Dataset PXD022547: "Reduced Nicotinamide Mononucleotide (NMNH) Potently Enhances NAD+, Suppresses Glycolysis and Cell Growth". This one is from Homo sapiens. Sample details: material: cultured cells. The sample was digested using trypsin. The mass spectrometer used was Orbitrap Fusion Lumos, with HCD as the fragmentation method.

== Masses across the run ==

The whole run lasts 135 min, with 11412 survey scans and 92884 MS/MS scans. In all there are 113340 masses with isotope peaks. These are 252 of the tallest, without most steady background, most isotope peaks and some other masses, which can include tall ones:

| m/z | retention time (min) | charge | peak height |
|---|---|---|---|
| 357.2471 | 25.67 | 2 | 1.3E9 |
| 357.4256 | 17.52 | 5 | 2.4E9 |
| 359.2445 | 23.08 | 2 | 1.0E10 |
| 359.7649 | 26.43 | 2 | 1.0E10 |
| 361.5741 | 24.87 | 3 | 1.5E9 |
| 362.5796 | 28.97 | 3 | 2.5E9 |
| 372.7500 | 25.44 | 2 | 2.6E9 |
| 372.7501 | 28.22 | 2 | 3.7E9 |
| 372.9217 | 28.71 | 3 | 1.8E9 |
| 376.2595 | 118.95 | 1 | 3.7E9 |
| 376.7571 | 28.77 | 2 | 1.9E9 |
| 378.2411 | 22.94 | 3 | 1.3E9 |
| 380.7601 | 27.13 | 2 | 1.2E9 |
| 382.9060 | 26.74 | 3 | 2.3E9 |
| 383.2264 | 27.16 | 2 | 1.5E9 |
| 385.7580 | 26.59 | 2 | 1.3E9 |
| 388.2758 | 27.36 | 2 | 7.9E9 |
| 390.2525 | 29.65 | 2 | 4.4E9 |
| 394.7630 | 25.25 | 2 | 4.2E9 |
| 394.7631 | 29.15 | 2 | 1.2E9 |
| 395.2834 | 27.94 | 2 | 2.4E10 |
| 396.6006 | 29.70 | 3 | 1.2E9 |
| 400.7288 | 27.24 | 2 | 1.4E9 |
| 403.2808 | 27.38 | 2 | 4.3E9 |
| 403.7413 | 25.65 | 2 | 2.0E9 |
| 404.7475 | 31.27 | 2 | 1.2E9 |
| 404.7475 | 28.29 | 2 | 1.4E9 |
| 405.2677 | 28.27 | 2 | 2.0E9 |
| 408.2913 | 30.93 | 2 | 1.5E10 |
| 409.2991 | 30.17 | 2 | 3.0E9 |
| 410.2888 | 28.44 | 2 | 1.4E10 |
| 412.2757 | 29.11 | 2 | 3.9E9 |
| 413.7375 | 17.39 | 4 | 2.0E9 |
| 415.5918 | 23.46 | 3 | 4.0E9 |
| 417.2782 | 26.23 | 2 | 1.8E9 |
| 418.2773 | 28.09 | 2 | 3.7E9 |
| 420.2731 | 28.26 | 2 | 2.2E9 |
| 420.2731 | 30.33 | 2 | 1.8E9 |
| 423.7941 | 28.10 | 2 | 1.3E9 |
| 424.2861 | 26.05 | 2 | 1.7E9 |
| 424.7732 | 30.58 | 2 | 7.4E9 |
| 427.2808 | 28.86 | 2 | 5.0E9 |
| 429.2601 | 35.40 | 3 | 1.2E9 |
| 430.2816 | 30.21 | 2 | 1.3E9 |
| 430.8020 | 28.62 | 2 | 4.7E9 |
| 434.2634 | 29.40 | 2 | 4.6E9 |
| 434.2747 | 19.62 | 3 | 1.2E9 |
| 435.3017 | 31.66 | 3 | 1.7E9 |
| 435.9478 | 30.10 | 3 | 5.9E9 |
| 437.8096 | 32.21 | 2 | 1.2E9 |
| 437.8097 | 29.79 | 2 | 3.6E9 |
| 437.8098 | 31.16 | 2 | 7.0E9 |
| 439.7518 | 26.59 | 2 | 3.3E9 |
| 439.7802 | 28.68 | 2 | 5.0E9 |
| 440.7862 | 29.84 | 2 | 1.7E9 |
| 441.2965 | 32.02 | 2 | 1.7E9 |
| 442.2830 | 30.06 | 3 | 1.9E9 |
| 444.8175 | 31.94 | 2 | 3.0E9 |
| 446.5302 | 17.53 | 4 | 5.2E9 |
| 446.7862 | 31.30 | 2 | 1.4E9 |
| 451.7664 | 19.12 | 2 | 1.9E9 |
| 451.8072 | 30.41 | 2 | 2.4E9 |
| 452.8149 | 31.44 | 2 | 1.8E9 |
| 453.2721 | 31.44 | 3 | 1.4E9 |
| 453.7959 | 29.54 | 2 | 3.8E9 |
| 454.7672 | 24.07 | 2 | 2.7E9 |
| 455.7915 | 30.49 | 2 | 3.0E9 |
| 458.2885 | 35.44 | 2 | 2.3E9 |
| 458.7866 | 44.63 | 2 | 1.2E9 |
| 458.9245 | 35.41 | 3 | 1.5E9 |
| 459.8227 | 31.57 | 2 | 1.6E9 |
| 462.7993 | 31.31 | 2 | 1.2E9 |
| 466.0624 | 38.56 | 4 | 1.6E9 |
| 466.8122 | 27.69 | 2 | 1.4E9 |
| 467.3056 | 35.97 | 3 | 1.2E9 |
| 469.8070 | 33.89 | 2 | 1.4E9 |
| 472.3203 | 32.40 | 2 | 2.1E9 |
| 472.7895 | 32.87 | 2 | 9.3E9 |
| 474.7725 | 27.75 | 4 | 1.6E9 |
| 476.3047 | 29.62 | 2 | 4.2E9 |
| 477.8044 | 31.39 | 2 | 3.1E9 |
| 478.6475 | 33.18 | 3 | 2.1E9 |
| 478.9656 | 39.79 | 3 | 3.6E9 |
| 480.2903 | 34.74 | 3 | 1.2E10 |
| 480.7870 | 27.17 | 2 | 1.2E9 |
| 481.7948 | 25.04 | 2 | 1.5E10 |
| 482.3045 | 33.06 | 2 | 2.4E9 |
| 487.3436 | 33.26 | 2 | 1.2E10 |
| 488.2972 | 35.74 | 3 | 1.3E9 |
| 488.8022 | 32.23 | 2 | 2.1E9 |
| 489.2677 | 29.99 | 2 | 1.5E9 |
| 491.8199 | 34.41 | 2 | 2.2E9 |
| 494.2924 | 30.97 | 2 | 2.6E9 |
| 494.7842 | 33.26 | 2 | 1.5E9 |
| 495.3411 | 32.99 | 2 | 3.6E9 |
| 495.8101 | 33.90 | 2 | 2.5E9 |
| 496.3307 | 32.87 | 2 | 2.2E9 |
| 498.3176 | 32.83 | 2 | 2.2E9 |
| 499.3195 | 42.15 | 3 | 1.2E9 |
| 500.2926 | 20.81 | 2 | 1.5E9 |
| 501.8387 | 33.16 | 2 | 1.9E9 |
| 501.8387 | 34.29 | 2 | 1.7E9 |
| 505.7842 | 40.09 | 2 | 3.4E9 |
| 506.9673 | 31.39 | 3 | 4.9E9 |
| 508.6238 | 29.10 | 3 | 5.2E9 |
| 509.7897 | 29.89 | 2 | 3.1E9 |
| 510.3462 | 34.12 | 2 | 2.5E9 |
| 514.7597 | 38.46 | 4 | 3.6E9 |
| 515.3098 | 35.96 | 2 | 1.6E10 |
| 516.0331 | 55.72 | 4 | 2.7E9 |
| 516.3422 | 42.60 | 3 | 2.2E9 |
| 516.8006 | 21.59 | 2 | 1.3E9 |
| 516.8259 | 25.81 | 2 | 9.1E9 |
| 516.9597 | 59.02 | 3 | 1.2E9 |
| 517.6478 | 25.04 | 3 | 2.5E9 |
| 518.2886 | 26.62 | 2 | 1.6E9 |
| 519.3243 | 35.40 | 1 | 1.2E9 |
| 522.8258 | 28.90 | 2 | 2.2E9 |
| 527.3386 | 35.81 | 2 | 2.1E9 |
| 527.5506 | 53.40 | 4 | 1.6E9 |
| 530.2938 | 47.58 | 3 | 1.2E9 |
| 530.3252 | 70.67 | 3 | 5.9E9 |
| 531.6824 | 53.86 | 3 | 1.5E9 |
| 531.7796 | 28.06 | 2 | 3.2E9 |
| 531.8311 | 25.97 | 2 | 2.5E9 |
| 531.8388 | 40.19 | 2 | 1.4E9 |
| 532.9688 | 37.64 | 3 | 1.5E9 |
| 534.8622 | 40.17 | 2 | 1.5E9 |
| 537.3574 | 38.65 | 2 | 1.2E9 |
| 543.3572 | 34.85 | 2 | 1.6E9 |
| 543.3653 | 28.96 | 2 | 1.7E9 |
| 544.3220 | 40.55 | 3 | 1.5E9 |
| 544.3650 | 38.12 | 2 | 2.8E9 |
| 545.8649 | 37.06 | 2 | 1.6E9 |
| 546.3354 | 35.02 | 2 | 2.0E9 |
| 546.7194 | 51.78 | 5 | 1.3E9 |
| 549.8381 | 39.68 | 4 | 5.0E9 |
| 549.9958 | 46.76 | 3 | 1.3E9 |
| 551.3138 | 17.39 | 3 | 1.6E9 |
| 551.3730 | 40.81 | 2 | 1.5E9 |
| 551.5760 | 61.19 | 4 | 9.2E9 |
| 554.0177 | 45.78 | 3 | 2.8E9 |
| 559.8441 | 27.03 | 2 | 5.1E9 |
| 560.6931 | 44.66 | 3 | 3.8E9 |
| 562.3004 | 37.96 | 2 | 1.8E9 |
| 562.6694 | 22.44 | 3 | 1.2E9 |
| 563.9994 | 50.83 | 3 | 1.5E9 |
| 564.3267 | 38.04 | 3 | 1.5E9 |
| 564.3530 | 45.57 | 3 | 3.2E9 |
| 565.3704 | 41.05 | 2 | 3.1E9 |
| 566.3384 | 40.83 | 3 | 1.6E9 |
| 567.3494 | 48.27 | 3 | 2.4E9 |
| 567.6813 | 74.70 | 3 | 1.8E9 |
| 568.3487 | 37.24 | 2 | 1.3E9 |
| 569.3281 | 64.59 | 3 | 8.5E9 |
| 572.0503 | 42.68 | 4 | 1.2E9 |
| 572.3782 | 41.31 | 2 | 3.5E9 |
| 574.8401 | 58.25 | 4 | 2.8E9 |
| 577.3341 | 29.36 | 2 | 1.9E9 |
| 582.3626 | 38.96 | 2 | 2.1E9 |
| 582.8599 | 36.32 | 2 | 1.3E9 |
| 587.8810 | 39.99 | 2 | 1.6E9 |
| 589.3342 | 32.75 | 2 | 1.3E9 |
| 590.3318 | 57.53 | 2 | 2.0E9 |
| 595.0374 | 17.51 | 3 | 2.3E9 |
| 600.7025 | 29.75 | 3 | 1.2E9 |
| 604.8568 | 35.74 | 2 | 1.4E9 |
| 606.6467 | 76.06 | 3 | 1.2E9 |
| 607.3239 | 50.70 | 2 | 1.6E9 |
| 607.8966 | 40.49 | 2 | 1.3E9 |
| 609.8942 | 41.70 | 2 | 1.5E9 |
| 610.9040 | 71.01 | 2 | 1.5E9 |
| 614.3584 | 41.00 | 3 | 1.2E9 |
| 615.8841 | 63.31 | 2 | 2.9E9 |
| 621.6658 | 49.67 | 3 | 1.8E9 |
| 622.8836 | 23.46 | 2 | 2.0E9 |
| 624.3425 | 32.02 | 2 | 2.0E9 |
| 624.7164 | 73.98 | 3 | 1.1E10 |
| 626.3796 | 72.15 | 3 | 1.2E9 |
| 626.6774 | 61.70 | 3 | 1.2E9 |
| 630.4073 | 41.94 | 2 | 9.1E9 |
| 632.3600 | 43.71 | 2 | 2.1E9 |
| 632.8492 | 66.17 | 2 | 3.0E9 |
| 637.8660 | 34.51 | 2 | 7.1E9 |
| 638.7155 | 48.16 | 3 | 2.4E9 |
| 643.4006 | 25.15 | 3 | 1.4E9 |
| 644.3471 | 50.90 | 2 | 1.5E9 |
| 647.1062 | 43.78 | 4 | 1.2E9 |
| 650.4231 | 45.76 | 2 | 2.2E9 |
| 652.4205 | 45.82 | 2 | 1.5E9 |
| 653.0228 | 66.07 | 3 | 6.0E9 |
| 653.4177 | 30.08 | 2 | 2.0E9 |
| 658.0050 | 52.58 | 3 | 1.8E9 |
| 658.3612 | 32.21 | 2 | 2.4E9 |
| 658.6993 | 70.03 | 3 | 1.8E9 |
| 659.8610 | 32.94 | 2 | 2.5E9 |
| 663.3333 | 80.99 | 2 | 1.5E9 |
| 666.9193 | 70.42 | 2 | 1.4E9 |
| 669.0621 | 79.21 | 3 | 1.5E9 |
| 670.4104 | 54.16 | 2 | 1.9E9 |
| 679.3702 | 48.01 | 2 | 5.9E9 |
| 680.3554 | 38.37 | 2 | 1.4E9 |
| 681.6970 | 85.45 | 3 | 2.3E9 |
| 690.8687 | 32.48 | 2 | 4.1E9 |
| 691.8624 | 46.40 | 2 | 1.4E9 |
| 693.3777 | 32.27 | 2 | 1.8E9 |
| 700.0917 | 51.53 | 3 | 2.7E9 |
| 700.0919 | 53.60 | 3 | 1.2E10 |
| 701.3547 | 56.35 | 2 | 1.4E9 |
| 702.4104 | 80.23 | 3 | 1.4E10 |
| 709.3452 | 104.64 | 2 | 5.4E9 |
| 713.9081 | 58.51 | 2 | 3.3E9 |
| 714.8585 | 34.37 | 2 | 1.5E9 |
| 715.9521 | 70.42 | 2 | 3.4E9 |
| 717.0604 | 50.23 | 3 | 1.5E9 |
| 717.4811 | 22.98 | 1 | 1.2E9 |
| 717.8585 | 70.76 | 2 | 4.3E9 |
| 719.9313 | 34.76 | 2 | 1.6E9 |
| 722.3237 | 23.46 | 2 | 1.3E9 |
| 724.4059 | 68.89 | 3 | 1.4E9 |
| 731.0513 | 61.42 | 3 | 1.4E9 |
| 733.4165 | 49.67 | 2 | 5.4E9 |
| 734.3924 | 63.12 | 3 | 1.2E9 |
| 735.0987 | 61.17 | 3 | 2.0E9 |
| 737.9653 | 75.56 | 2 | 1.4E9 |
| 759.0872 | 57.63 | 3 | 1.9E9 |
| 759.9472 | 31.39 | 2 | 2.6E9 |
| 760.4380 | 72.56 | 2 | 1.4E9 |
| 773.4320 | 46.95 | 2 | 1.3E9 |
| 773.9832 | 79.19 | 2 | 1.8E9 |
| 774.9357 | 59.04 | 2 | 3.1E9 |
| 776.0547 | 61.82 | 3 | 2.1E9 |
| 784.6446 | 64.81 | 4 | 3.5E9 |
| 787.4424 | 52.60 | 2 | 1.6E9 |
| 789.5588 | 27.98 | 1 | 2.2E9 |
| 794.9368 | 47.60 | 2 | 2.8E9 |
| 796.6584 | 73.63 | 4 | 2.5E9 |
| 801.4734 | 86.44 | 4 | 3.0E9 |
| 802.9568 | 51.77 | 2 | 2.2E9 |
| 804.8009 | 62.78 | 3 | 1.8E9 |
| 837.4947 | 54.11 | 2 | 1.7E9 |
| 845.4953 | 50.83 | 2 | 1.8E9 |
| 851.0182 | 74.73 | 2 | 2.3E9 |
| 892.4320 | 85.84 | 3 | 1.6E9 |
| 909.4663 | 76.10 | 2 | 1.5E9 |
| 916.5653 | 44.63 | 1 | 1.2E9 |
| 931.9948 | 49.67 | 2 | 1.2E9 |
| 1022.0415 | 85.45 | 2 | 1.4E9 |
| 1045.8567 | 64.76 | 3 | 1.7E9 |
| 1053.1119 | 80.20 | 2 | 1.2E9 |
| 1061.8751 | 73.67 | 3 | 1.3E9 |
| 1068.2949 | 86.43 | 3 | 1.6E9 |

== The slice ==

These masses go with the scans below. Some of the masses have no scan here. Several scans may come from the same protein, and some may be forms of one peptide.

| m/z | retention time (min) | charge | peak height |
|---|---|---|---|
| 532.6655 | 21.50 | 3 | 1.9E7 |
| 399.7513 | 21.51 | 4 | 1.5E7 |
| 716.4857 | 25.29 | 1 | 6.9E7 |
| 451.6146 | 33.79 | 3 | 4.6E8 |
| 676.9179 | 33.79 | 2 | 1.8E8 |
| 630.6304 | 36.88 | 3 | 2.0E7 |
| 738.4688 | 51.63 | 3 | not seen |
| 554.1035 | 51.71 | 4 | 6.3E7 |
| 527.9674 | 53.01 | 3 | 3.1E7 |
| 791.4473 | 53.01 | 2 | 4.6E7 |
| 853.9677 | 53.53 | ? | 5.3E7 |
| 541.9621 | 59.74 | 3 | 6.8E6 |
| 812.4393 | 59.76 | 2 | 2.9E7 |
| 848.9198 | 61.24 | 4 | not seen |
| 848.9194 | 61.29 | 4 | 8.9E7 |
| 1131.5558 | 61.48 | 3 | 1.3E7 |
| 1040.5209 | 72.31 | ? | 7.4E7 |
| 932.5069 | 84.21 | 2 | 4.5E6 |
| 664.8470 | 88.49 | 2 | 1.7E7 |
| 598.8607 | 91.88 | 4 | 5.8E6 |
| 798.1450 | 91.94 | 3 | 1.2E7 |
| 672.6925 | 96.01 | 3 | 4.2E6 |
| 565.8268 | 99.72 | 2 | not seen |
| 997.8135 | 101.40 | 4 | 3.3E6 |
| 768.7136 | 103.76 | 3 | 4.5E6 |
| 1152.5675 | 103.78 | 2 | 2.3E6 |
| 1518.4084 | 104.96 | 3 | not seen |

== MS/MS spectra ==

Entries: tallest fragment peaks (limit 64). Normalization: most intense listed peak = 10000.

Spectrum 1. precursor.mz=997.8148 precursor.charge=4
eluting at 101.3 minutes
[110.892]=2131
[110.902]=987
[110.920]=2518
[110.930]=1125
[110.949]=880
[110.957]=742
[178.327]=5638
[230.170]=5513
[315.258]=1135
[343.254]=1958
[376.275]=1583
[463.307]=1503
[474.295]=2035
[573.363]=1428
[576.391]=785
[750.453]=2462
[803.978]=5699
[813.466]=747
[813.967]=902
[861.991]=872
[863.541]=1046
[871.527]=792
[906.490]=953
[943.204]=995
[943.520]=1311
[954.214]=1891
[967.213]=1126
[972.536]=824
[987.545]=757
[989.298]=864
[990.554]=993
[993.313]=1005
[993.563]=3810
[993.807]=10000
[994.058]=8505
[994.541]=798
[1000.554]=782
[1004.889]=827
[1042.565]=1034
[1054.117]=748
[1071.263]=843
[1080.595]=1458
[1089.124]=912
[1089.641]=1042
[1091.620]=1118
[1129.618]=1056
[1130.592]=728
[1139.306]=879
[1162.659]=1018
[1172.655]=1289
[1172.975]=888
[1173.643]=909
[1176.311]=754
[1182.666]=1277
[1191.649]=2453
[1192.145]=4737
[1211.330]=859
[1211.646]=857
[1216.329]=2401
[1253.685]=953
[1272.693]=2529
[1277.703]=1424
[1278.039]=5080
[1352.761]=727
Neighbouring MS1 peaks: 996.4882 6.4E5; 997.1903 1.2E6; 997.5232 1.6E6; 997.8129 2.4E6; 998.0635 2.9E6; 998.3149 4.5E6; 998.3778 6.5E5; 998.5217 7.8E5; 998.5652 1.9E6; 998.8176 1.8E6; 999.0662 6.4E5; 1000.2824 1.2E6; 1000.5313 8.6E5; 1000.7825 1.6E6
Best hit: (tmt)-IMVANIEEVLQRGEALSALDSK(tmt)ANNLSSLSK(tmt)
Match confidence: secure
Interpreted peaks: 376.275 = y1; 463.307 = y2; 576.391 = y3; 750.453 = y5; 863.541 = y6; 1091.620 = y8; 1162.659 = y9; 803.978 = y11++; 1089.124 = y17++; 1139.306 = y28+++; 343.254 = b1; 474.295 = b2; 573.363 = b3; 871.527 = b6; 1129.618 = b8; 813.466 = b12++; 906.490 = b14++; 1191.649 = b20++; 1042.565 = b25+++; 1173.643 = y19-NH3++; 1211.646 = b9-NH3; 315.258 = a1; 993.313 = precursor-H2O++++; 993.563 = precursor-NH3++++; 230.170 = intact tag; 813.967 = b12++ isotope; 993.807 = precursor-NH3++++ isotope; 994.058 = precursor-NH3++++ 2nd isotope; 1192.145 = b20++ isotope

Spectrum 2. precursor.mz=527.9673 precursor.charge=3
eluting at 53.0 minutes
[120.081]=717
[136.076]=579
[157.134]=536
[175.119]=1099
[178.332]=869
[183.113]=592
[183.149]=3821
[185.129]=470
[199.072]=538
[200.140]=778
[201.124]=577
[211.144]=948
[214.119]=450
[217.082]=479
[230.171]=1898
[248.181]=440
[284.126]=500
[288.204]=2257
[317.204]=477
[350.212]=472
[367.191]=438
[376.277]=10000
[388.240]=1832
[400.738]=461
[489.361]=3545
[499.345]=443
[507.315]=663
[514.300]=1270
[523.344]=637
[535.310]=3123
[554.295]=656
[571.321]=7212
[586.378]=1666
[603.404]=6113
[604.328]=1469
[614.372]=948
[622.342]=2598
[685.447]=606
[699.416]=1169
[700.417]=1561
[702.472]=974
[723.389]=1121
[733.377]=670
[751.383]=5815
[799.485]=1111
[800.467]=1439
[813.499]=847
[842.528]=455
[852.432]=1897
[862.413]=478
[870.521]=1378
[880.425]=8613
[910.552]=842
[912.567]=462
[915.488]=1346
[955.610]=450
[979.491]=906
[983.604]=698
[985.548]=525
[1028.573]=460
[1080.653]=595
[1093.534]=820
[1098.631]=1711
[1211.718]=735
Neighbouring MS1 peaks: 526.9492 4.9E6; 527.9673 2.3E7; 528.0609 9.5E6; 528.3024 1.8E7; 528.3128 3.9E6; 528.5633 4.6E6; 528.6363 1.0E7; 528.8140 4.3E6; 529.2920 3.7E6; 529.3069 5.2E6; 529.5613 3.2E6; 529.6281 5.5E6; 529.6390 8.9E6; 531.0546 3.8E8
Best hit: (tmt)-SAFSEEVNIK(tmt)
Match confidence: secure
Interpreted peaks: 376.277 = y1; 489.361 = y2; 603.404 = y3; 702.472 = y4; 317.204 = b1; 388.240 = b2; 535.310 = b3; 622.342 = b4; 751.383 = b5; 880.425 = b6; 979.491 = b7; 1093.534 = b8; 586.378 = y3-NH3; 685.447 = y4-NH3; 813.499 = y5-H2O; 604.328 = b4-H2O; 733.377 = b5-H2O; 862.413 = b6-H2O; 507.315 = a3; 723.389 = a5; 852.432 = a6; 199.072 = int(SE-H2O); 214.119 = int(VN); 217.082 = int(SE); 120.081 = immonium F; 230.171 = intact tag

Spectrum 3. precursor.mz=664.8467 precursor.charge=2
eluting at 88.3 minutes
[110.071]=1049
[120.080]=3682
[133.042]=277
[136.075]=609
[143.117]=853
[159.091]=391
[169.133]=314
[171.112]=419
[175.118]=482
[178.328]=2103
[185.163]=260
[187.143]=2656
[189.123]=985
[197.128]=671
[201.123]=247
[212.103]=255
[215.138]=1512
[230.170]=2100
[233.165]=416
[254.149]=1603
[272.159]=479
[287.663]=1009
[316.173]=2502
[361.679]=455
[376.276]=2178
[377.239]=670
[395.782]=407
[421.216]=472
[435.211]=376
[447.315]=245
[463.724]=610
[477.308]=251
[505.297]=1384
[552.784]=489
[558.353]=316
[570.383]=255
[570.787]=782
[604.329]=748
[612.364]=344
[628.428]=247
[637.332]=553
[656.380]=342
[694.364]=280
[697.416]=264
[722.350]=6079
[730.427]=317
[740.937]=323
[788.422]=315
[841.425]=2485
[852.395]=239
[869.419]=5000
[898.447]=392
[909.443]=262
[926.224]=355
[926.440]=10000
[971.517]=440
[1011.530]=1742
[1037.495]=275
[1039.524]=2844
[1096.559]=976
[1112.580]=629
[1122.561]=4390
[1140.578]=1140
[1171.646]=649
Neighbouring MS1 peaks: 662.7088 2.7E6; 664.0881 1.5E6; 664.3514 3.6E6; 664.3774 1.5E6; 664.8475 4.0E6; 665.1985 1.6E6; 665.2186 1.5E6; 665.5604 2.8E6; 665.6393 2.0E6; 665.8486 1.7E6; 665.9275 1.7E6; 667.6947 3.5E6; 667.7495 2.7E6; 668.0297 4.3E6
Best hit: (tmt)-FQC(cam)GFGLTIG
Match confidence: secure
Interpreted peaks: 189.123 = y2; 377.239 = b1; 505.297 = b2; 722.350 = b4; 869.419 = b5; 926.440 = b6; 1039.524 = b7; 1140.578 = b8; 171.112 = y2-H2O; 272.159 = y3-H2O; 852.395 = b5-NH3; 1122.561 = b8-H2O; 477.308 = a2; 637.332 = a3; 841.425 = a5; 898.447 = a6; 1011.530 = a7; 1112.580 = a8; 187.143 = int(LT-CO); 197.128 = int(LT-H2O); 215.138 = int(LT); 120.080 = immonium F; 133.042 = immonium C(cam); 230.170 = intact tag

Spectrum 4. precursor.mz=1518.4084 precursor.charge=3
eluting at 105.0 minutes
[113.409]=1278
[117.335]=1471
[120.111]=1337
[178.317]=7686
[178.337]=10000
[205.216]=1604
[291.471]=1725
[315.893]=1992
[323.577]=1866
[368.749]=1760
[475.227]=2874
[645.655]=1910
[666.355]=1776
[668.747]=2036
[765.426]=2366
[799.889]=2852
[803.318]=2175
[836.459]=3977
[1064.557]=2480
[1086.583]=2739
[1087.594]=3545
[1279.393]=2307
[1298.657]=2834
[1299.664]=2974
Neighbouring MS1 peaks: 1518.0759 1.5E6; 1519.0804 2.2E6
Best hit: no confident match

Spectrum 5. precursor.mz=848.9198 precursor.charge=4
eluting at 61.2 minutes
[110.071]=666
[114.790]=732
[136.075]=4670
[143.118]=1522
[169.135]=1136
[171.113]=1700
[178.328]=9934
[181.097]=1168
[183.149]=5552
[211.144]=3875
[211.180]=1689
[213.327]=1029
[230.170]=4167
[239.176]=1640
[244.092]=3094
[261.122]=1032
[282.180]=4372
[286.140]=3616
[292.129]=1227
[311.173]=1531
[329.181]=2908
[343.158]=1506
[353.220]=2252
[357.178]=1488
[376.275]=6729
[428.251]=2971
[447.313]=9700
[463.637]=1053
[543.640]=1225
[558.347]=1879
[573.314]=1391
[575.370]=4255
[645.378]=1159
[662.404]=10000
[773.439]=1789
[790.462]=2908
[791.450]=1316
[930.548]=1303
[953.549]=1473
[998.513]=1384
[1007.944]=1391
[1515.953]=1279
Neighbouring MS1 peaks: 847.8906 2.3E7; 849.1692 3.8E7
Best hit: VADGLPLAASMQEDEQSGRDLQQYQSQAK(tmt)
Match confidence: probable
Interpreted peaks: 376.275 = y1; 447.313 = y2; 575.370 = y3; 662.404 = y4; 790.462 = y5; 171.113 = b2; 286.140 = b3; 343.158 = b4; 558.347 = y3-NH3; 645.378 = y4-NH3; 773.439 = y5-NH3; 143.118 = a2; 183.149 = int(LP-CO); 211.144 = int(LP); 244.092 = int(ADG); 282.180 = int(PLA); 292.129 = int(QY); 353.220 = int(PLAA); 357.178 = int(DLQ); 136.075 = immonium Y; 230.170 = intact tag

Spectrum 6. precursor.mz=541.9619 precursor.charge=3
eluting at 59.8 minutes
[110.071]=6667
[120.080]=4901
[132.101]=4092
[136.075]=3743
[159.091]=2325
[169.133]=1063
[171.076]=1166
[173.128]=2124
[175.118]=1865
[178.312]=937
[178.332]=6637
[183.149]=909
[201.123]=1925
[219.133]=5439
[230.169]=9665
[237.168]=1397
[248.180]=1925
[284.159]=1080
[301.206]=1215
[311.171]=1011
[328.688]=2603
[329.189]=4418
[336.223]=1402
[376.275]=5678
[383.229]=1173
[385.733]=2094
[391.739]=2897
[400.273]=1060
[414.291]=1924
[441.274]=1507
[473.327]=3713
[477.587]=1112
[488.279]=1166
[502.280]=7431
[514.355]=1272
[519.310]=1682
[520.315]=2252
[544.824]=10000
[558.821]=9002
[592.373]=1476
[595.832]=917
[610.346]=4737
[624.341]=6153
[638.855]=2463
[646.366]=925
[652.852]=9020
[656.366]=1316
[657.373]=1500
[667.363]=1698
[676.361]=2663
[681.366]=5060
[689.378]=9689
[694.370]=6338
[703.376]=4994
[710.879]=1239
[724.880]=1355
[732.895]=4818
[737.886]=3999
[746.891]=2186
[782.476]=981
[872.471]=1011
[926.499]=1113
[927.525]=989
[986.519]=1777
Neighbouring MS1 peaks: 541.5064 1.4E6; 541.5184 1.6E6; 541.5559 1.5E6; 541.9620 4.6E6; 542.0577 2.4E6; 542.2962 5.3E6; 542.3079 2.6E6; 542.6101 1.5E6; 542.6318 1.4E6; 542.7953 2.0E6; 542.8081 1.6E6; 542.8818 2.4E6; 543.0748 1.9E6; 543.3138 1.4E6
Best hit: (tmt)-YSGRPVNLMGTSL
Match confidence: secure
Interpreted peaks: 132.101 = y1; 219.133 = y2; 502.280 = b7++; 558.821 = b8++; 624.341 = b9++; 652.852 = b10++; 703.376 = b11++; 746.891 = b12++; 201.123 = y2-H2O; 676.361 = b4-NH3; 986.519 = b7-NH3; 694.370 = b11-H2O++; 737.886 = b12-H2O++; 311.171 = int(PVN); 136.075 = immonium Y; 230.169 = intact tag

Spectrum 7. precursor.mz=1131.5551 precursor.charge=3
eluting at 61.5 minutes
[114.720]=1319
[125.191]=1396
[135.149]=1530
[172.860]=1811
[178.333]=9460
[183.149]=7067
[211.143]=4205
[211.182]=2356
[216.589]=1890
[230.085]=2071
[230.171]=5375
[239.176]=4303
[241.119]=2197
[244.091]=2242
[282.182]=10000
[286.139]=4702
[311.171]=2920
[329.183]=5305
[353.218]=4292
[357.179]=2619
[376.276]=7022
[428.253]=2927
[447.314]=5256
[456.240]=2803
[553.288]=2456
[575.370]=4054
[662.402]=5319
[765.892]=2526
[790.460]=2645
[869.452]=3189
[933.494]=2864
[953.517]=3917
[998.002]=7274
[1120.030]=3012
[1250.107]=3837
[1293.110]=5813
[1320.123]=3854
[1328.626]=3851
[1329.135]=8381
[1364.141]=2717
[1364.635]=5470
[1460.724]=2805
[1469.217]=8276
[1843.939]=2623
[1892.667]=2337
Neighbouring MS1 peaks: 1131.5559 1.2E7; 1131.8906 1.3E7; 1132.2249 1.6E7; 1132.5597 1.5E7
The same neutral mass as scan 5, at another charge and at about the same time. Recurring here: that scan's b3, y1, y2, y3, y4 and y5.
Best hit: VADGLPLAASMQEDEQSGRDLQQYQSQAK(tmt)
Match confidence: secure
Interpreted peaks: 376.276 = y1; 447.314 = y2; 575.370 = y3; 662.402 = y4; 790.460 = y5; 953.517 = y6; 869.452 = y13++; 933.494 = y14++; 998.002 = y15++; 1120.030 = y17++; 1293.110 = y20++; 1328.626 = y21++; 1364.141 = y22++; 1469.217 = y24++; 286.139 = b3; 456.240 = b5; 553.288 = b6; 1320.123 = y21-NH3++; 1460.724 = y24-NH3++; 183.149 = int(LP-CO); 211.143 = int(LP); 244.091 = int(ADG); 282.182 = int(PLA); 353.218 = int(PLAA); 230.171 = intact tag; 1329.135 = y21++ isotope; 1364.635 = y22++ isotope

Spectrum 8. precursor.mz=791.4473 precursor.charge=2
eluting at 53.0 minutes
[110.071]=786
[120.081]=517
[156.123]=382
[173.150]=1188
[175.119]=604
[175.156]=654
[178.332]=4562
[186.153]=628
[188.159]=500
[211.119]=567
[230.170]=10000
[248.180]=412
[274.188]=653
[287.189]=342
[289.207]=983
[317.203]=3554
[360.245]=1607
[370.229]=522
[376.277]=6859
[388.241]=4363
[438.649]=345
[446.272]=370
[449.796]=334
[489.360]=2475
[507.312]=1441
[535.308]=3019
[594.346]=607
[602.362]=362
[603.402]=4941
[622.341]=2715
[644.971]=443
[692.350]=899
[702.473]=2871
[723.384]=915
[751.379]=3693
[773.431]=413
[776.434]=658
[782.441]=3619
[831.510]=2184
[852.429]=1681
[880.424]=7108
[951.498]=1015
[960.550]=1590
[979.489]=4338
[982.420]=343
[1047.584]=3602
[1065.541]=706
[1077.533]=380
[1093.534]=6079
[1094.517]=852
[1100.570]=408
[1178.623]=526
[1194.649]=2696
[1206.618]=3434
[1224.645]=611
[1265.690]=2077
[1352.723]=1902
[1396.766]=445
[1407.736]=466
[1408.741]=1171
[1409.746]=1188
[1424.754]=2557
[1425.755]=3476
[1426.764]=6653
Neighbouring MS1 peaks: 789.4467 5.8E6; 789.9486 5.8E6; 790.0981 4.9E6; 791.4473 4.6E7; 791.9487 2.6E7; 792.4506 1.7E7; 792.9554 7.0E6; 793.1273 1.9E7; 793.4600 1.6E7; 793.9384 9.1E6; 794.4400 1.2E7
Same neutral mass as scan 2, at another charge and at about the same time. The peaks in common include scan 2's b5, b6, b7, b8, y1, y2, y3 and y4.
Best hit: (tmt)-SAFSEEVNIK(tmt)
Match confidence: secure
Interpreted peaks: 376.277 = y1; 489.360 = y2; 603.402 = y3; 702.473 = y4; 831.510 = y5; 960.550 = y6; 1047.584 = y7; 1194.649 = y8; 1265.690 = y9; 317.203 = b1; 388.241 = b2; 535.308 = b3; 622.341 = b4; 751.379 = b5; 880.424 = b6; 979.489 = b7; 1093.534 = b8; 1206.618 = b9; 370.229 = b2-H2O; 289.207 = a1; 360.245 = a2; 507.312 = a3; 594.346 = a4; 723.384 = a5; 852.429 = a6; 951.498 = a7; 1065.541 = a8; 1178.623 = a9; 782.441 = precursor-H2O++; 120.081 = immonium F; 230.170 = intact tag

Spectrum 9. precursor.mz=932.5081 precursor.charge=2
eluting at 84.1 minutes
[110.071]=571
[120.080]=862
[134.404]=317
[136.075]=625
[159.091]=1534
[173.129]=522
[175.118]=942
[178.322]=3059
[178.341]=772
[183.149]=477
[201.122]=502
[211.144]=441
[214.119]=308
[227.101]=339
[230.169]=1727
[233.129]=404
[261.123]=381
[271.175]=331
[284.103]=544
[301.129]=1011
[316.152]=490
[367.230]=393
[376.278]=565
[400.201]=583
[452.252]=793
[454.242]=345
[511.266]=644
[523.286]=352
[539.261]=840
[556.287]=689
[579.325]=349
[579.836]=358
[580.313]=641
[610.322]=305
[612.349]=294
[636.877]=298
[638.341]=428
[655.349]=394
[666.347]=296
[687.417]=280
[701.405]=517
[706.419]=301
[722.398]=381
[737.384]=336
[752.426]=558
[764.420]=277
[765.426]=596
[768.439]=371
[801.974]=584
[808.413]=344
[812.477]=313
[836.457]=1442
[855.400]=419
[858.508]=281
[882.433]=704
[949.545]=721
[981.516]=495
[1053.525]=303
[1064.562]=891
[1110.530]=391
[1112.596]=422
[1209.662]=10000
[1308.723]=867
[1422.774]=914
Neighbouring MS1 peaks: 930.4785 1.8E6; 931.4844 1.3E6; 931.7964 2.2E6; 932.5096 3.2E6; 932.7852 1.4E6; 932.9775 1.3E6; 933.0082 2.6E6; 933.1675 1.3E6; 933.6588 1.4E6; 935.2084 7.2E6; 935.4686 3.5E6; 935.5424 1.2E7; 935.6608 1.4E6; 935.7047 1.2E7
Best hit: VGVWNVPYISQAYVIR
Match confidence: probable
Interpreted peaks: 175.118 = y1; 836.457 = y7; 949.545 = y8; 1112.596 = y9; 1209.662 = y10; 1308.723 = y11; 1422.774 = y12; 556.287 = b5; 655.349 = b6; 271.175 = y2-NH3; 539.261 = b5-NH3; 638.341 = b6-NH3; 173.129 = int(IS-CO); 201.122 = int(IS); 214.119 = int(NV); 233.129 = int(PY-CO); 261.123 = int(PY); 301.129 = int(WN); 136.075 = immonium Y; 159.091 = immonium W

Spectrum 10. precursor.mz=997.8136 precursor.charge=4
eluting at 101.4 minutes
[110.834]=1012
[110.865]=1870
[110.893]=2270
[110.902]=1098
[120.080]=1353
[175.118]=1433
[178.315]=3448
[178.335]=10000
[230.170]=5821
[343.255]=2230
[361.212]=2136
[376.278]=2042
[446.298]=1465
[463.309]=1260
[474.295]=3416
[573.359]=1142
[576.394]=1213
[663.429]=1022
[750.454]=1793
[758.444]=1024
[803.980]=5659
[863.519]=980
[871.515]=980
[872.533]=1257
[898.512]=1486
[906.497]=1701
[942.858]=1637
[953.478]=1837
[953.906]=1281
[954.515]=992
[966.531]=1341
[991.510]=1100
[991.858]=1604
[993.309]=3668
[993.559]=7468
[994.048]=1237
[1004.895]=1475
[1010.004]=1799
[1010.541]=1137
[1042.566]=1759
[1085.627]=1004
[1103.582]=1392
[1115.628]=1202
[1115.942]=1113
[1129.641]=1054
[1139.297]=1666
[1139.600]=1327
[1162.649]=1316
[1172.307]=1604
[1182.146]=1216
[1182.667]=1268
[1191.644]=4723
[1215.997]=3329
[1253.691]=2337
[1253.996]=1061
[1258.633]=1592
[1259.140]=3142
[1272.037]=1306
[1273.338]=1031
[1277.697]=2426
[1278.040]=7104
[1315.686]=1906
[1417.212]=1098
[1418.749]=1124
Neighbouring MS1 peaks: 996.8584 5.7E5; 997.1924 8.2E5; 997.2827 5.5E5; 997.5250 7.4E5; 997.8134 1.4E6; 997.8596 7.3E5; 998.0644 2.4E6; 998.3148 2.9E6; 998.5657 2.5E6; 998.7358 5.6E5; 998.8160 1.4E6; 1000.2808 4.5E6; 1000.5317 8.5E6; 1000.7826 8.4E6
Same precursor as scan 1 and at about the same time. Recurring here: scan 1's b25+++, y1, y2, y3, y5, y9, y11++ and y28+++.
Best hit: (tmt)-IMVANIEEVLQRGEALSALDSK(tmt)ANNLSSLSK(tmt)
Match confidence: secure
Interpreted peaks: 376.278 = y1; 463.309 = y2; 576.394 = y3; 663.429 = y4; 750.454 = y5; 1162.649 = y9; 803.980 = y11++; 1182.146 = y19++; 1115.628 = y27+++; 1139.297 = y28+++; 1172.307 = y29+++; 1215.997 = y30+++; 343.255 = b1; 474.295 = b2; 573.359 = b3; 758.444 = b5; 871.515 = b6; 906.497 = b14++; 1191.644 = b20++; 942.858 = b22+++; 966.531 = b23+++; 1042.566 = b25+++; 1182.667 = b20-H2O++; 446.298 = a2; 993.309 = precursor-H2O++++; 993.559 = precursor-NH3++++; 230.170 = intact tag

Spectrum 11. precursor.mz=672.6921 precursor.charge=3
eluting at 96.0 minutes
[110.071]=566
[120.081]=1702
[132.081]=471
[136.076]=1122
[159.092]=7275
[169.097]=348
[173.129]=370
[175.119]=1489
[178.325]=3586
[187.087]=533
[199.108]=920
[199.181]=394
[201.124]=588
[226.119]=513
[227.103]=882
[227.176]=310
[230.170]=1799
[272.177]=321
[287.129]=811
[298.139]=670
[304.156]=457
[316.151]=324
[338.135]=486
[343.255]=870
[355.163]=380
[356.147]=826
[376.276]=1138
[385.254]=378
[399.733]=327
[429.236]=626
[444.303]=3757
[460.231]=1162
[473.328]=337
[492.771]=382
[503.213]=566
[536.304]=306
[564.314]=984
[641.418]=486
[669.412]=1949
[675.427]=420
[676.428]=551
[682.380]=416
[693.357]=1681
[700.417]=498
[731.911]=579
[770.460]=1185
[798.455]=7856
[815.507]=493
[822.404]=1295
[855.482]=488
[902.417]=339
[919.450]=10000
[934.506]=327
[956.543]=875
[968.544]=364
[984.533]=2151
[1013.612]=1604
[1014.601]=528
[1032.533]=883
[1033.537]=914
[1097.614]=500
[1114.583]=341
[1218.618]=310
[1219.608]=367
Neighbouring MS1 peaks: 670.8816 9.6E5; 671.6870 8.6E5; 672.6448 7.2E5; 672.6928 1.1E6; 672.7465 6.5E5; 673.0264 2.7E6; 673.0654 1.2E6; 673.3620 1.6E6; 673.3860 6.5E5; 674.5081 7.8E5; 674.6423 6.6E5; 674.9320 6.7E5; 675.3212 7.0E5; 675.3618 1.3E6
Best hit: (tmt)-LTPQEWLPEEFLER
Match confidence: secure
Interpreted peaks: 175.119 = y1; 564.314 = y4; 693.357 = y5; 822.404 = y6; 919.450 = y7; 460.231 = y7++; 1032.533 = y8; 1218.618 = y9; 343.255 = b1; 444.303 = b2; 669.412 = b4; 798.455 = b5; 984.533 = b6; 1097.614 = b7; 902.417 = y7-NH3; 641.418 = a4; 770.460 = a5; 956.543 = a6; 199.108 = int(TP); 226.119 = int(PQ); 227.103 = int(PE); 338.135 = int(PEE-H2O); 355.163 = int(PQE); 356.147 = int(PEE); 503.213 = int(PEEF); 120.081 = immonium F; 159.092 = immonium W; 230.170 = intact tag; 1033.537 = y8 isotope

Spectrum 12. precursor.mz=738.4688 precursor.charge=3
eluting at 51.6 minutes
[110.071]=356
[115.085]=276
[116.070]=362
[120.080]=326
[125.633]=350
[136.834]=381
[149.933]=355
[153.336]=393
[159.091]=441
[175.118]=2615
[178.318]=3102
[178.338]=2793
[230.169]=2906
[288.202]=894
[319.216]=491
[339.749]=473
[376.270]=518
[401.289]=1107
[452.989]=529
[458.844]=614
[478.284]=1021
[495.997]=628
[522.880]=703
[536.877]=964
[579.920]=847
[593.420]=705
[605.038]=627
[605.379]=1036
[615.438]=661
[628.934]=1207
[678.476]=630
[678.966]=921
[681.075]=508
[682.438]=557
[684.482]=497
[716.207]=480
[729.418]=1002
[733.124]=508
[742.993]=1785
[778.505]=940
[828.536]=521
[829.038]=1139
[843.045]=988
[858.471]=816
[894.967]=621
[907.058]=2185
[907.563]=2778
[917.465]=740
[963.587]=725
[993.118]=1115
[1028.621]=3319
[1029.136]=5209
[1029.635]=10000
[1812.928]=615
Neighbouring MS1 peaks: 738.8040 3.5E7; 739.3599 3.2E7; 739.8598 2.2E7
Best hit: (tmt)-K(tmt)K(tmt)QIAVEAQEILR
Match confidence: secure
Interpreted peaks: 175.118 = y1; 288.202 = y2; 401.289 = y3; 729.418 = y6; 858.471 = y7; 536.877 = b3++; 593.420 = b4++; 628.934 = b5++; 678.476 = b6++; 742.993 = b7++; 778.505 = b8++; 907.058 = b10++; 963.587 = b11++; 230.169 = intact tag; 907.563 = b10++ isotope

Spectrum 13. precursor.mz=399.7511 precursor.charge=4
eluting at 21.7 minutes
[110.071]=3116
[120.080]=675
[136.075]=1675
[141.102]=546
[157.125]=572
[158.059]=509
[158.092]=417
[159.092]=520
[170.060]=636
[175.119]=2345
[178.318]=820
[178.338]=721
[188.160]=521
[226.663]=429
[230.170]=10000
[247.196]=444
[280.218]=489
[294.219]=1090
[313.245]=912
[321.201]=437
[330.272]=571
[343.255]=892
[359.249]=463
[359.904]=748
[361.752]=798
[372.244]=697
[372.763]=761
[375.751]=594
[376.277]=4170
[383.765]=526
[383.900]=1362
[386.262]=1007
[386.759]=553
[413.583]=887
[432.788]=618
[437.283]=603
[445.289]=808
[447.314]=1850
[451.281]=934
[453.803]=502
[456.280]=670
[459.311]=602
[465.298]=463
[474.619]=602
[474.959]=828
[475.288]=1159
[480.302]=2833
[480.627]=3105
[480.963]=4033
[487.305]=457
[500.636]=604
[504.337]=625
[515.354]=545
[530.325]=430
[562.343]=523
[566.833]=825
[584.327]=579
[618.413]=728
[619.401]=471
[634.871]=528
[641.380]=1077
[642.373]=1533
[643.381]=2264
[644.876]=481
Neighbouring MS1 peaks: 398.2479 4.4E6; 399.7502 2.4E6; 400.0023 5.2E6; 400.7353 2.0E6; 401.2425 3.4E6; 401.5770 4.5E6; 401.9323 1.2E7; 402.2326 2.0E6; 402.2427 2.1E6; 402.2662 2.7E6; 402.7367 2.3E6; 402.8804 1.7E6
Best hit: (tmt)-K(tmt)YRQDAK(tmt)
Match confidence: secure
Interpreted peaks: 376.277 = y1; 447.314 = y2; 562.343 = y3; 294.219 = b1++; 375.751 = b2++; 453.803 = b3++; 383.900 = b5+++; 359.249 = y1-NH3; 445.289 = b3-NH3++; 566.833 = b5-NH3++; 136.075 = immonium Y; 230.170 = intact tag

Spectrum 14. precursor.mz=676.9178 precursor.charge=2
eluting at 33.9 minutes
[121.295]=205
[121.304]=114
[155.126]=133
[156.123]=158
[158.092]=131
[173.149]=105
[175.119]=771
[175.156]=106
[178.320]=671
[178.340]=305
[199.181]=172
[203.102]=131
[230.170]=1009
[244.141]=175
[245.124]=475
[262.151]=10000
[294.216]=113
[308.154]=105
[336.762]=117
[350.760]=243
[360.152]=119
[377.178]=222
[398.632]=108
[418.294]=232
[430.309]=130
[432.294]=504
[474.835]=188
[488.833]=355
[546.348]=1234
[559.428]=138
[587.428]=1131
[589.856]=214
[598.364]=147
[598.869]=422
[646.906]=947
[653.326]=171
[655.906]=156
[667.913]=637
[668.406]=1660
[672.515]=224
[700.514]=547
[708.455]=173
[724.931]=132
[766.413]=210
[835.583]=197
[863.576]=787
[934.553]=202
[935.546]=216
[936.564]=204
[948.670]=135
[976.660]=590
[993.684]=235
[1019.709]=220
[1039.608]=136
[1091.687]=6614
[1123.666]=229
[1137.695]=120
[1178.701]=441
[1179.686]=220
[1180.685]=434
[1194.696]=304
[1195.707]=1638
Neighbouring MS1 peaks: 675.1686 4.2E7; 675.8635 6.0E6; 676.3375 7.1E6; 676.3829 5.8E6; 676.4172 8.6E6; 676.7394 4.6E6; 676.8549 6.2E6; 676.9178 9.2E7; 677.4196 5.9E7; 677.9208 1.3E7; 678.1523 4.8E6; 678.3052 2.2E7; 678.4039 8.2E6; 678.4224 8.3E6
Best hit: (tmt)-K(tmt)LYIDSR
Match confidence: secure
Interpreted peaks: 175.119 = y1; 262.151 = y2; 377.178 = y3; 653.326 = y5; 766.413 = y6; 587.428 = b1; 700.514 = b2; 863.576 = b3; 976.660 = b4; 488.833 = b4++; 1091.687 = b5; 546.348 = b5++; 158.092 = y1-NH3; 244.141 = y2-H2O; 245.124 = y2-NH3; 360.152 = y3-NH3; 559.428 = a1; 672.515 = a2; 835.583 = a3; 948.670 = a4; 667.913 = precursor-H2O++; 668.406 = precursor-NH3++; 230.170 = intact tag

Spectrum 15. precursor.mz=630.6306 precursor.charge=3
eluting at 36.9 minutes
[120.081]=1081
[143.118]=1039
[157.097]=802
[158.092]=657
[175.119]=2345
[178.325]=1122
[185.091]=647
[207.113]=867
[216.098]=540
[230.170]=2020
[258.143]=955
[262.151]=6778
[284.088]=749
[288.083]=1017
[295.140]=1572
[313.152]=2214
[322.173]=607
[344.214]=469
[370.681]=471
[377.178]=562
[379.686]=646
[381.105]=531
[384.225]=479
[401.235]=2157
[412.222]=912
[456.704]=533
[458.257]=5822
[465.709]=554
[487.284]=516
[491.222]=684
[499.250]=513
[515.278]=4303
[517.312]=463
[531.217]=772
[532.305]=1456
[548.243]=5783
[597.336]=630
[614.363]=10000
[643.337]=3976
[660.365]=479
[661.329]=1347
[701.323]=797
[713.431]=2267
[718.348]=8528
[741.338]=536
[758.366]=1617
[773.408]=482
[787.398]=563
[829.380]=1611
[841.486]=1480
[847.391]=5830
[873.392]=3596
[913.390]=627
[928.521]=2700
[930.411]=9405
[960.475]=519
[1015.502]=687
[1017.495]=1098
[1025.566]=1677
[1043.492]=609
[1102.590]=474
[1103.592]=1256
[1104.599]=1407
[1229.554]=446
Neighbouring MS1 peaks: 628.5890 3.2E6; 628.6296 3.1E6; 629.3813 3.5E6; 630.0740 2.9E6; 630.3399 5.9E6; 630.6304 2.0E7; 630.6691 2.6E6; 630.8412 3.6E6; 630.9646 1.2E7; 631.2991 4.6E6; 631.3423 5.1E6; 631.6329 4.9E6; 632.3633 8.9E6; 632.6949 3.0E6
Best hit: unknown

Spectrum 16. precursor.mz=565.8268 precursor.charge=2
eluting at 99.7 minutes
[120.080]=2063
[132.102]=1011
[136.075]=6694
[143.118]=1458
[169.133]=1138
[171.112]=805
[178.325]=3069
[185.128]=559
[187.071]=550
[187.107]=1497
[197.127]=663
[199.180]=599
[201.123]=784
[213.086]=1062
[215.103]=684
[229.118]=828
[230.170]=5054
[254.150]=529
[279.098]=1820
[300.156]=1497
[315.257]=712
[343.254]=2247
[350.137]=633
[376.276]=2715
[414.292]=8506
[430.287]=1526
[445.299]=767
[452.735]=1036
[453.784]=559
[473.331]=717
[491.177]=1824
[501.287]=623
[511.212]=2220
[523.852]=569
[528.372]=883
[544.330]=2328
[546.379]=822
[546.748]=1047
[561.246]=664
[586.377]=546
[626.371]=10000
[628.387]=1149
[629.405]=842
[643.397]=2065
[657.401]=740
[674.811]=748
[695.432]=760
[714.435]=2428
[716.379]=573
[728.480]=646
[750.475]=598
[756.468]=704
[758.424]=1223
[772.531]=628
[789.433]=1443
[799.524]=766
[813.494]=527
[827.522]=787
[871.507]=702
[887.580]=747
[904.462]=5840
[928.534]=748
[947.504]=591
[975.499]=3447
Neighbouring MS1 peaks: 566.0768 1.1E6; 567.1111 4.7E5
Best hit: no confident match

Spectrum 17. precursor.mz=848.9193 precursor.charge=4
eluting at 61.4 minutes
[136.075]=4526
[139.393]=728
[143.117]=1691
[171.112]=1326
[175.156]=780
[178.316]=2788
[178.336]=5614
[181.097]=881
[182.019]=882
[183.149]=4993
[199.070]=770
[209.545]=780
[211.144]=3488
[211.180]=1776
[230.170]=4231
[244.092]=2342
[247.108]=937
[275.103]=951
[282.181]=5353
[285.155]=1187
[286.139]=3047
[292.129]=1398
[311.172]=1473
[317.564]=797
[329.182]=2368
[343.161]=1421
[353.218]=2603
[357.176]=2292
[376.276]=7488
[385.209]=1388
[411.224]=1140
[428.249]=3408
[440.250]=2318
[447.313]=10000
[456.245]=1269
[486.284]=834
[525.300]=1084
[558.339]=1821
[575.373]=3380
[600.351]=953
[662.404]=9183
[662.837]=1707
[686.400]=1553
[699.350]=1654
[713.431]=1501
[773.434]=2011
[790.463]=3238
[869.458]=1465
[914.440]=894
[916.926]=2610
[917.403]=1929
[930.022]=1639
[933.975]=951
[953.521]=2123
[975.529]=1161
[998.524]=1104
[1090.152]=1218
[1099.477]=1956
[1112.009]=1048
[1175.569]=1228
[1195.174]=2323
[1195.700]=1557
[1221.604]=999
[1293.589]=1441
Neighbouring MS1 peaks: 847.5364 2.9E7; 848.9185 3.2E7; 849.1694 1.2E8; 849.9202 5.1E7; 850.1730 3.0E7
The same precursor as scan 5 and at about the same time. Recurring here: that scan's b2, b3, b4, y1, y2, y3, y4 and y5.
Best hit: VADGLPLAASMQEDEQSGRDLQQYQSQAK(tmt)
Match confidence: probable
Interpreted peaks: 376.276 = y1; 447.313 = y2; 575.373 = y3; 662.404 = y4; 790.463 = y5; 953.521 = y6; 869.458 = y13++; 171.112 = b2; 286.139 = b3; 343.161 = b4; 456.245 = b5; 558.339 = y3-NH3; 773.434 = y5-NH3; 1175.569 = y18-NH3++; 1293.589 = b24-NH3++; 143.117 = a2; 428.249 = a5; 244.092 = int(ADG); 282.181 = int(PLA); 353.218 = int(PLAA); 357.176 = int(DLQ); 440.250 = int(PLAAS); 136.075 = immonium Y; 230.170 = intact tag

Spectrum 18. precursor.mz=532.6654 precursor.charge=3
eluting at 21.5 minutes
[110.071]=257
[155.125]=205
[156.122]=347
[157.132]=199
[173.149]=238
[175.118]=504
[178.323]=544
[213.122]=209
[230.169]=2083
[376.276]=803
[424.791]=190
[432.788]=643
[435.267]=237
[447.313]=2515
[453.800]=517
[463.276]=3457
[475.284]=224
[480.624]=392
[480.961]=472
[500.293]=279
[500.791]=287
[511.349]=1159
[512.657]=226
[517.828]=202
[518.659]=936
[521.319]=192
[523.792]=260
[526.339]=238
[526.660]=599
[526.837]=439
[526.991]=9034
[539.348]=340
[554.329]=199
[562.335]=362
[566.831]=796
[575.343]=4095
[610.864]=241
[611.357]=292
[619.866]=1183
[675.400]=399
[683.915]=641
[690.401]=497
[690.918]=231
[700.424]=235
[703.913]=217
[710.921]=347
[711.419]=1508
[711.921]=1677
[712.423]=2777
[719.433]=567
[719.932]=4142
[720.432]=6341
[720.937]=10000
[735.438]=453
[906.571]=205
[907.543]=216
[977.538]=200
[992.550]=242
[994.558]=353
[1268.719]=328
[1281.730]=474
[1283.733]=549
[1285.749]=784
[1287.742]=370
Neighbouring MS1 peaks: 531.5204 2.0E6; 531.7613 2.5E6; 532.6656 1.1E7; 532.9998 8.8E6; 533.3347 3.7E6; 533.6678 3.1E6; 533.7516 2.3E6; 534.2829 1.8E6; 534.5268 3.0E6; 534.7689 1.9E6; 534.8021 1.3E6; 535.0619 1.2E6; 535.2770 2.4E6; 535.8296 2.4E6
The same neutral mass as scan 13, at another charge and at about the same time. The peaks in common include that scan's b3++, y1, y2 and y3.
Best hit: (tmt)-K(tmt)YRQDAK(tmt)
Match confidence: probable
Interpreted peaks: 376.276 = y1; 447.313 = y2; 562.335 = y3; 690.401 = y4; 453.800 = b3++; 517.828 = b4++; 575.343 = b5++; 610.864 = b6++; 566.831 = b5-NH3++; 526.660 = precursor-H2O+++; 526.991 = precursor-NH3+++; 230.169 = intact tag

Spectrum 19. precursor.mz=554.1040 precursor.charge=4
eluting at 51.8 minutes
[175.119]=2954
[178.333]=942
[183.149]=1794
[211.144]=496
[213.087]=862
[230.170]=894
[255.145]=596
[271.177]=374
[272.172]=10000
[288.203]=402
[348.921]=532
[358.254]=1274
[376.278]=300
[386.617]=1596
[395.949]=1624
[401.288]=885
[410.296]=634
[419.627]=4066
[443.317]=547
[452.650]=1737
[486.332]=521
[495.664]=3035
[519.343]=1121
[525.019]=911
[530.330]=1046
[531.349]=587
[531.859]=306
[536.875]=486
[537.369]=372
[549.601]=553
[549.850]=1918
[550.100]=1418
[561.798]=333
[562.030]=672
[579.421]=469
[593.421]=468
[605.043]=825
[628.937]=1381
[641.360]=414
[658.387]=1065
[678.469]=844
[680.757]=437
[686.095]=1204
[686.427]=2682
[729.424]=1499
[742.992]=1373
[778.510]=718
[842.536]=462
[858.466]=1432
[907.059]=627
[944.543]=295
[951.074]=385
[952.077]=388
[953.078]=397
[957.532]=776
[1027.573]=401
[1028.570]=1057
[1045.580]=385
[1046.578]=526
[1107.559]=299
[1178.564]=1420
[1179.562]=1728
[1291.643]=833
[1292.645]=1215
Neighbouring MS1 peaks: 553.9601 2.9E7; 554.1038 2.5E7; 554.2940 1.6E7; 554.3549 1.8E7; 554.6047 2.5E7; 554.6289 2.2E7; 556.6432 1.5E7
Same neutral mass as scan 12, in a different charge state and at about the same time. Shared peaks include that scan's b7++, b8++, b10++, y1, y2, y3, y6 and y7.
Best hit: (tmt)-K(tmt)K(tmt)QIAVEAQEILR
Match confidence: secure
Interpreted peaks: 175.119 = y1; 288.203 = y2; 401.288 = y3; 530.330 = y4; 658.387 = y5; 729.424 = y6; 858.466 = y7; 957.532 = y8; 1028.570 = y9; 536.875 = b3++; 358.254 = b3+++; 593.421 = b4++; 395.949 = b4+++; 628.937 = b5++; 419.627 = b5+++; 678.469 = b6++; 452.650 = b6+++; 742.992 = b7++; 495.664 = b7+++; 778.510 = b8++; 519.343 = b8+++; 842.536 = b9++; 562.030 = b9+++; 907.059 = b10++; 605.043 = b10+++; 271.177 = y2-NH3; 641.360 = y5-NH3; 549.601 = precursor-H2O++++; 549.850 = precursor-NH3++++; 230.170 = intact tag; 550.100 = precursor-NH3++++ isotope

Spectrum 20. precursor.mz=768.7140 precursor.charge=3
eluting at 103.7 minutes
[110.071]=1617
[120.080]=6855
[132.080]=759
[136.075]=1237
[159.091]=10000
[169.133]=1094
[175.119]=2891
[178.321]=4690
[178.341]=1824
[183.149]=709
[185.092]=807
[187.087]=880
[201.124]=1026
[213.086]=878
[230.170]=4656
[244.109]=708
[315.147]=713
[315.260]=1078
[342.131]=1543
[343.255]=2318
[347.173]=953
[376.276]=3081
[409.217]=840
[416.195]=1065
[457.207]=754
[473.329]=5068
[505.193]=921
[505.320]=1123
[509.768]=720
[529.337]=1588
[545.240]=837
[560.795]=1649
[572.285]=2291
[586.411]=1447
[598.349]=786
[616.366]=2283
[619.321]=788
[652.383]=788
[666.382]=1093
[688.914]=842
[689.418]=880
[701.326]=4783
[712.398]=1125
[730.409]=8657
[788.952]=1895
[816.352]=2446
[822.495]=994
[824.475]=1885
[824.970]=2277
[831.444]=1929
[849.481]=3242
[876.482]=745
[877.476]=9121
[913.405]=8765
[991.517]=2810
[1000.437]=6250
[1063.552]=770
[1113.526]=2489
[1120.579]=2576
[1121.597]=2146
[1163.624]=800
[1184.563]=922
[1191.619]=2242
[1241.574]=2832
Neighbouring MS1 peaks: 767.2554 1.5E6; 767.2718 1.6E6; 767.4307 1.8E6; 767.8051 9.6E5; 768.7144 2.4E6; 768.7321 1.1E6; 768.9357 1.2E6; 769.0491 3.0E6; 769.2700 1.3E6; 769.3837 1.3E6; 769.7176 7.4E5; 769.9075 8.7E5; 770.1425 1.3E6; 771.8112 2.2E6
Best hit: (tmt)-LWSNFWGALSPDEYYAR
Match confidence: secure
Interpreted peaks: 175.119 = y1; 409.217 = y3; 572.285 = y4; 701.326 = y5; 816.352 = y6; 913.405 = y7; 457.207 = y7++; 1000.437 = y8; 1113.526 = y9; 1184.563 = y10; 1241.574 = y11; 343.255 = b1; 529.337 = b2; 616.366 = b3; 730.409 = b4; 877.476 = b5; 1063.552 = b6; 1120.579 = b7; 1191.619 = b8; 598.349 = b3-H2O; 712.398 = b4-H2O; 315.260 = a1; 849.481 = a5; 1163.624 = a8; 185.092 = int(SP); 201.124 = int(LS); 213.086 = int(PD); 244.109 = int(WG); 315.147 = int(WGA); 342.131 = int(PDE); 505.193 = int(PDEY); 120.080 = immonium F; 136.075 = immonium Y; 159.091 = immonium W; 230.170 = intact tag

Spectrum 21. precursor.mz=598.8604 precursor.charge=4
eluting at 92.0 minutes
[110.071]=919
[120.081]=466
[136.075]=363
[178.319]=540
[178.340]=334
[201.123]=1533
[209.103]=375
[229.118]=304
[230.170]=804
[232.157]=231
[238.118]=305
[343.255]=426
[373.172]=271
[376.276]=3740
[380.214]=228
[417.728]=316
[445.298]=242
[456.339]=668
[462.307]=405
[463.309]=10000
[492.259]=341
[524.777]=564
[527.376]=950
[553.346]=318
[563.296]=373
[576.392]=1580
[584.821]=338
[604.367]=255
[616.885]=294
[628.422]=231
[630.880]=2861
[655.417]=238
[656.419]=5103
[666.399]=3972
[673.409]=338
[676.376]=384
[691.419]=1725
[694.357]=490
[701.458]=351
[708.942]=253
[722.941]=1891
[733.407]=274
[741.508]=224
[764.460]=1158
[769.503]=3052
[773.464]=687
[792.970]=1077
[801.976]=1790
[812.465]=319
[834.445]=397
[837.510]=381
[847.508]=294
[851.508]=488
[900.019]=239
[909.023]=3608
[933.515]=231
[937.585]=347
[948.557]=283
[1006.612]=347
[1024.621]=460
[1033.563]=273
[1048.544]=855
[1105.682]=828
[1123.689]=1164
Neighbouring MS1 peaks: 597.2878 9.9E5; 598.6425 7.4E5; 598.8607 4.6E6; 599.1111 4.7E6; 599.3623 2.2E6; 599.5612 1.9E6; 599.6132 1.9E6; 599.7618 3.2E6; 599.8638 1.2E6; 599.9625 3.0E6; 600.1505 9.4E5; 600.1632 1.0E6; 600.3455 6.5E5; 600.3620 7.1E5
Best hit: (tmt)-LLAELPASVHALTGVDLSK(tmt)
Match confidence: secure
Interpreted peaks: 376.276 = y1; 463.309 = y2; 232.157 = y2++; 576.392 = y3; 691.419 = y4; 847.508 = y6; 948.557 = y7; 812.465 = y14++; 343.255 = b1; 456.339 = b2; 527.376 = b3; 656.419 = b4; 769.503 = b5; 937.585 = b7; 1024.621 = b8; 1123.689 = b9; 630.880 = b10++; 666.399 = b11++; 722.941 = b12++; 773.464 = b13++; 801.976 = b14++; 851.508 = b15++; 909.023 = b16++; 445.298 = y2-H2O; 673.409 = y4-H2O; 1006.612 = b8-H2O; 1105.682 = b9-H2O; 764.460 = b13-H2O++; 792.970 = b14-H2O++; 900.019 = b16-H2O++; 628.422 = a4; 741.508 = a5; 201.123 = int(LS); 209.103 = int(HA); 229.118 = int(DL); 373.172 = int(TGVD); 492.259 = int(PASVH); 563.296 = int(PASVHA); 110.071 = immonium H; 230.170 = intact tag

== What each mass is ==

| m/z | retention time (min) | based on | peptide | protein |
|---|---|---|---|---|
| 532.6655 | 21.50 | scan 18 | (tmt)-K(tmt)YRQDAK(tmt) | SEC22B |
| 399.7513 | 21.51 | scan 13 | (tmt)-K(tmt)YRQDAK(tmt) | SEC22B |
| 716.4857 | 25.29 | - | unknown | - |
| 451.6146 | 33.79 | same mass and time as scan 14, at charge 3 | (tmt)-K(tmt)LYIDSR | SEC22B |
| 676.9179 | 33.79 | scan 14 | (tmt)-K(tmt)LYIDSR | SEC22B |
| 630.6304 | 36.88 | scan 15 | unknown | - |
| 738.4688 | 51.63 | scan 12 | (tmt)-K(tmt)K(tmt)QIAVEAQEILR | FLOT2 |
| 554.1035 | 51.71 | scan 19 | (tmt)-K(tmt)K(tmt)QIAVEAQEILR | FLOT2 |
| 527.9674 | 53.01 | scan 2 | (tmt)-SAFSEEVNIK(tmt) | FLOT2 |
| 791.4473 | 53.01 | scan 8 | (tmt)-SAFSEEVNIK(tmt) | FLOT2 |
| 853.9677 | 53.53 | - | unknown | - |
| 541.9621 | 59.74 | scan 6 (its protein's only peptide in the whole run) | (tmt)-YSGRPVNLMGTSL | CDK5RAP3 (rests on one peptide) |
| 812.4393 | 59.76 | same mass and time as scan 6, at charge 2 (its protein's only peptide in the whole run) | (tmt)-YSGRPVNLMGTSL | CDK5RAP3 (rests on one peptide) |
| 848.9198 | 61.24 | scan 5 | VADGLPLAASMQEDEQSGRDLQQYQSQAK(tmt) | SEC22B |
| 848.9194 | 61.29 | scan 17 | VADGLPLAASMQEDEQSGRDLQQYQSQAK(tmt) | SEC22B |
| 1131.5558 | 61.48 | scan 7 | VADGLPLAASMQEDEQSGRDLQQYQSQAK(tmt) | SEC22B |
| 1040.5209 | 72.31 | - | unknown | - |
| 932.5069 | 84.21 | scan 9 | VGVWNVPYISQAYVIR | PLOD3 |
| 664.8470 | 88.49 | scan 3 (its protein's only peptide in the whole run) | (tmt)-FQC(cam)GFGLTIG | TOMM40 (rests on one peptide) |
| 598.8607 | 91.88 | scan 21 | (tmt)-LLAELPASVHALTGVDLSK(tmt) | FLOT2 |
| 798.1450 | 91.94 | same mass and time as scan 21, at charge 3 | (tmt)-LLAELPASVHALTGVDLSK(tmt) | FLOT2 |
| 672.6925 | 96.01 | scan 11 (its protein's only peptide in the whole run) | (tmt)-LTPQEWLPEEFLER | PYROXD2 (rests on one peptide) |
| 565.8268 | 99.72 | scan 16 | unknown | - |
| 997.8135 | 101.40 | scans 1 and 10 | (tmt)-IMVANIEEVLQRGEALSALDSK(tmt)ANNLSSLSK(tmt) | SEC22B |
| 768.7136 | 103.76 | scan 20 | (tmt)-LWSNFWGALSPDEYYAR | PLOD3 |
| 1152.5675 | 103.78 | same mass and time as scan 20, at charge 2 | (tmt)-LWSNFWGALSPDEYYAR | PLOD3 |
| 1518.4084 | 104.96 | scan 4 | unknown | - |

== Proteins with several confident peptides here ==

- Scans 1, 5, 7, 10, 13, 14, 17 and 18: 4 peptides of Vesicle-trafficking protein SEC22b (SEC22B, O75396). These scans cover residues 10-38, 124-130 and 148-185 of its 215 residues.
- Scans 2, 8, 12, 19 and 21: 3 peptides of Flotillin-2 (FLOT2, Q14254). These scans cover residues 224-233, 265-277 and 398-416 of its 428 residues.
- Scans 9 and 20: 2 peptides of Multifunctional procollagen lysine hydroxylase and glycosyltransferase LH3 (PLOD3, O60568). These scans cover residues 424-440 and 453-468 of its 738 residues.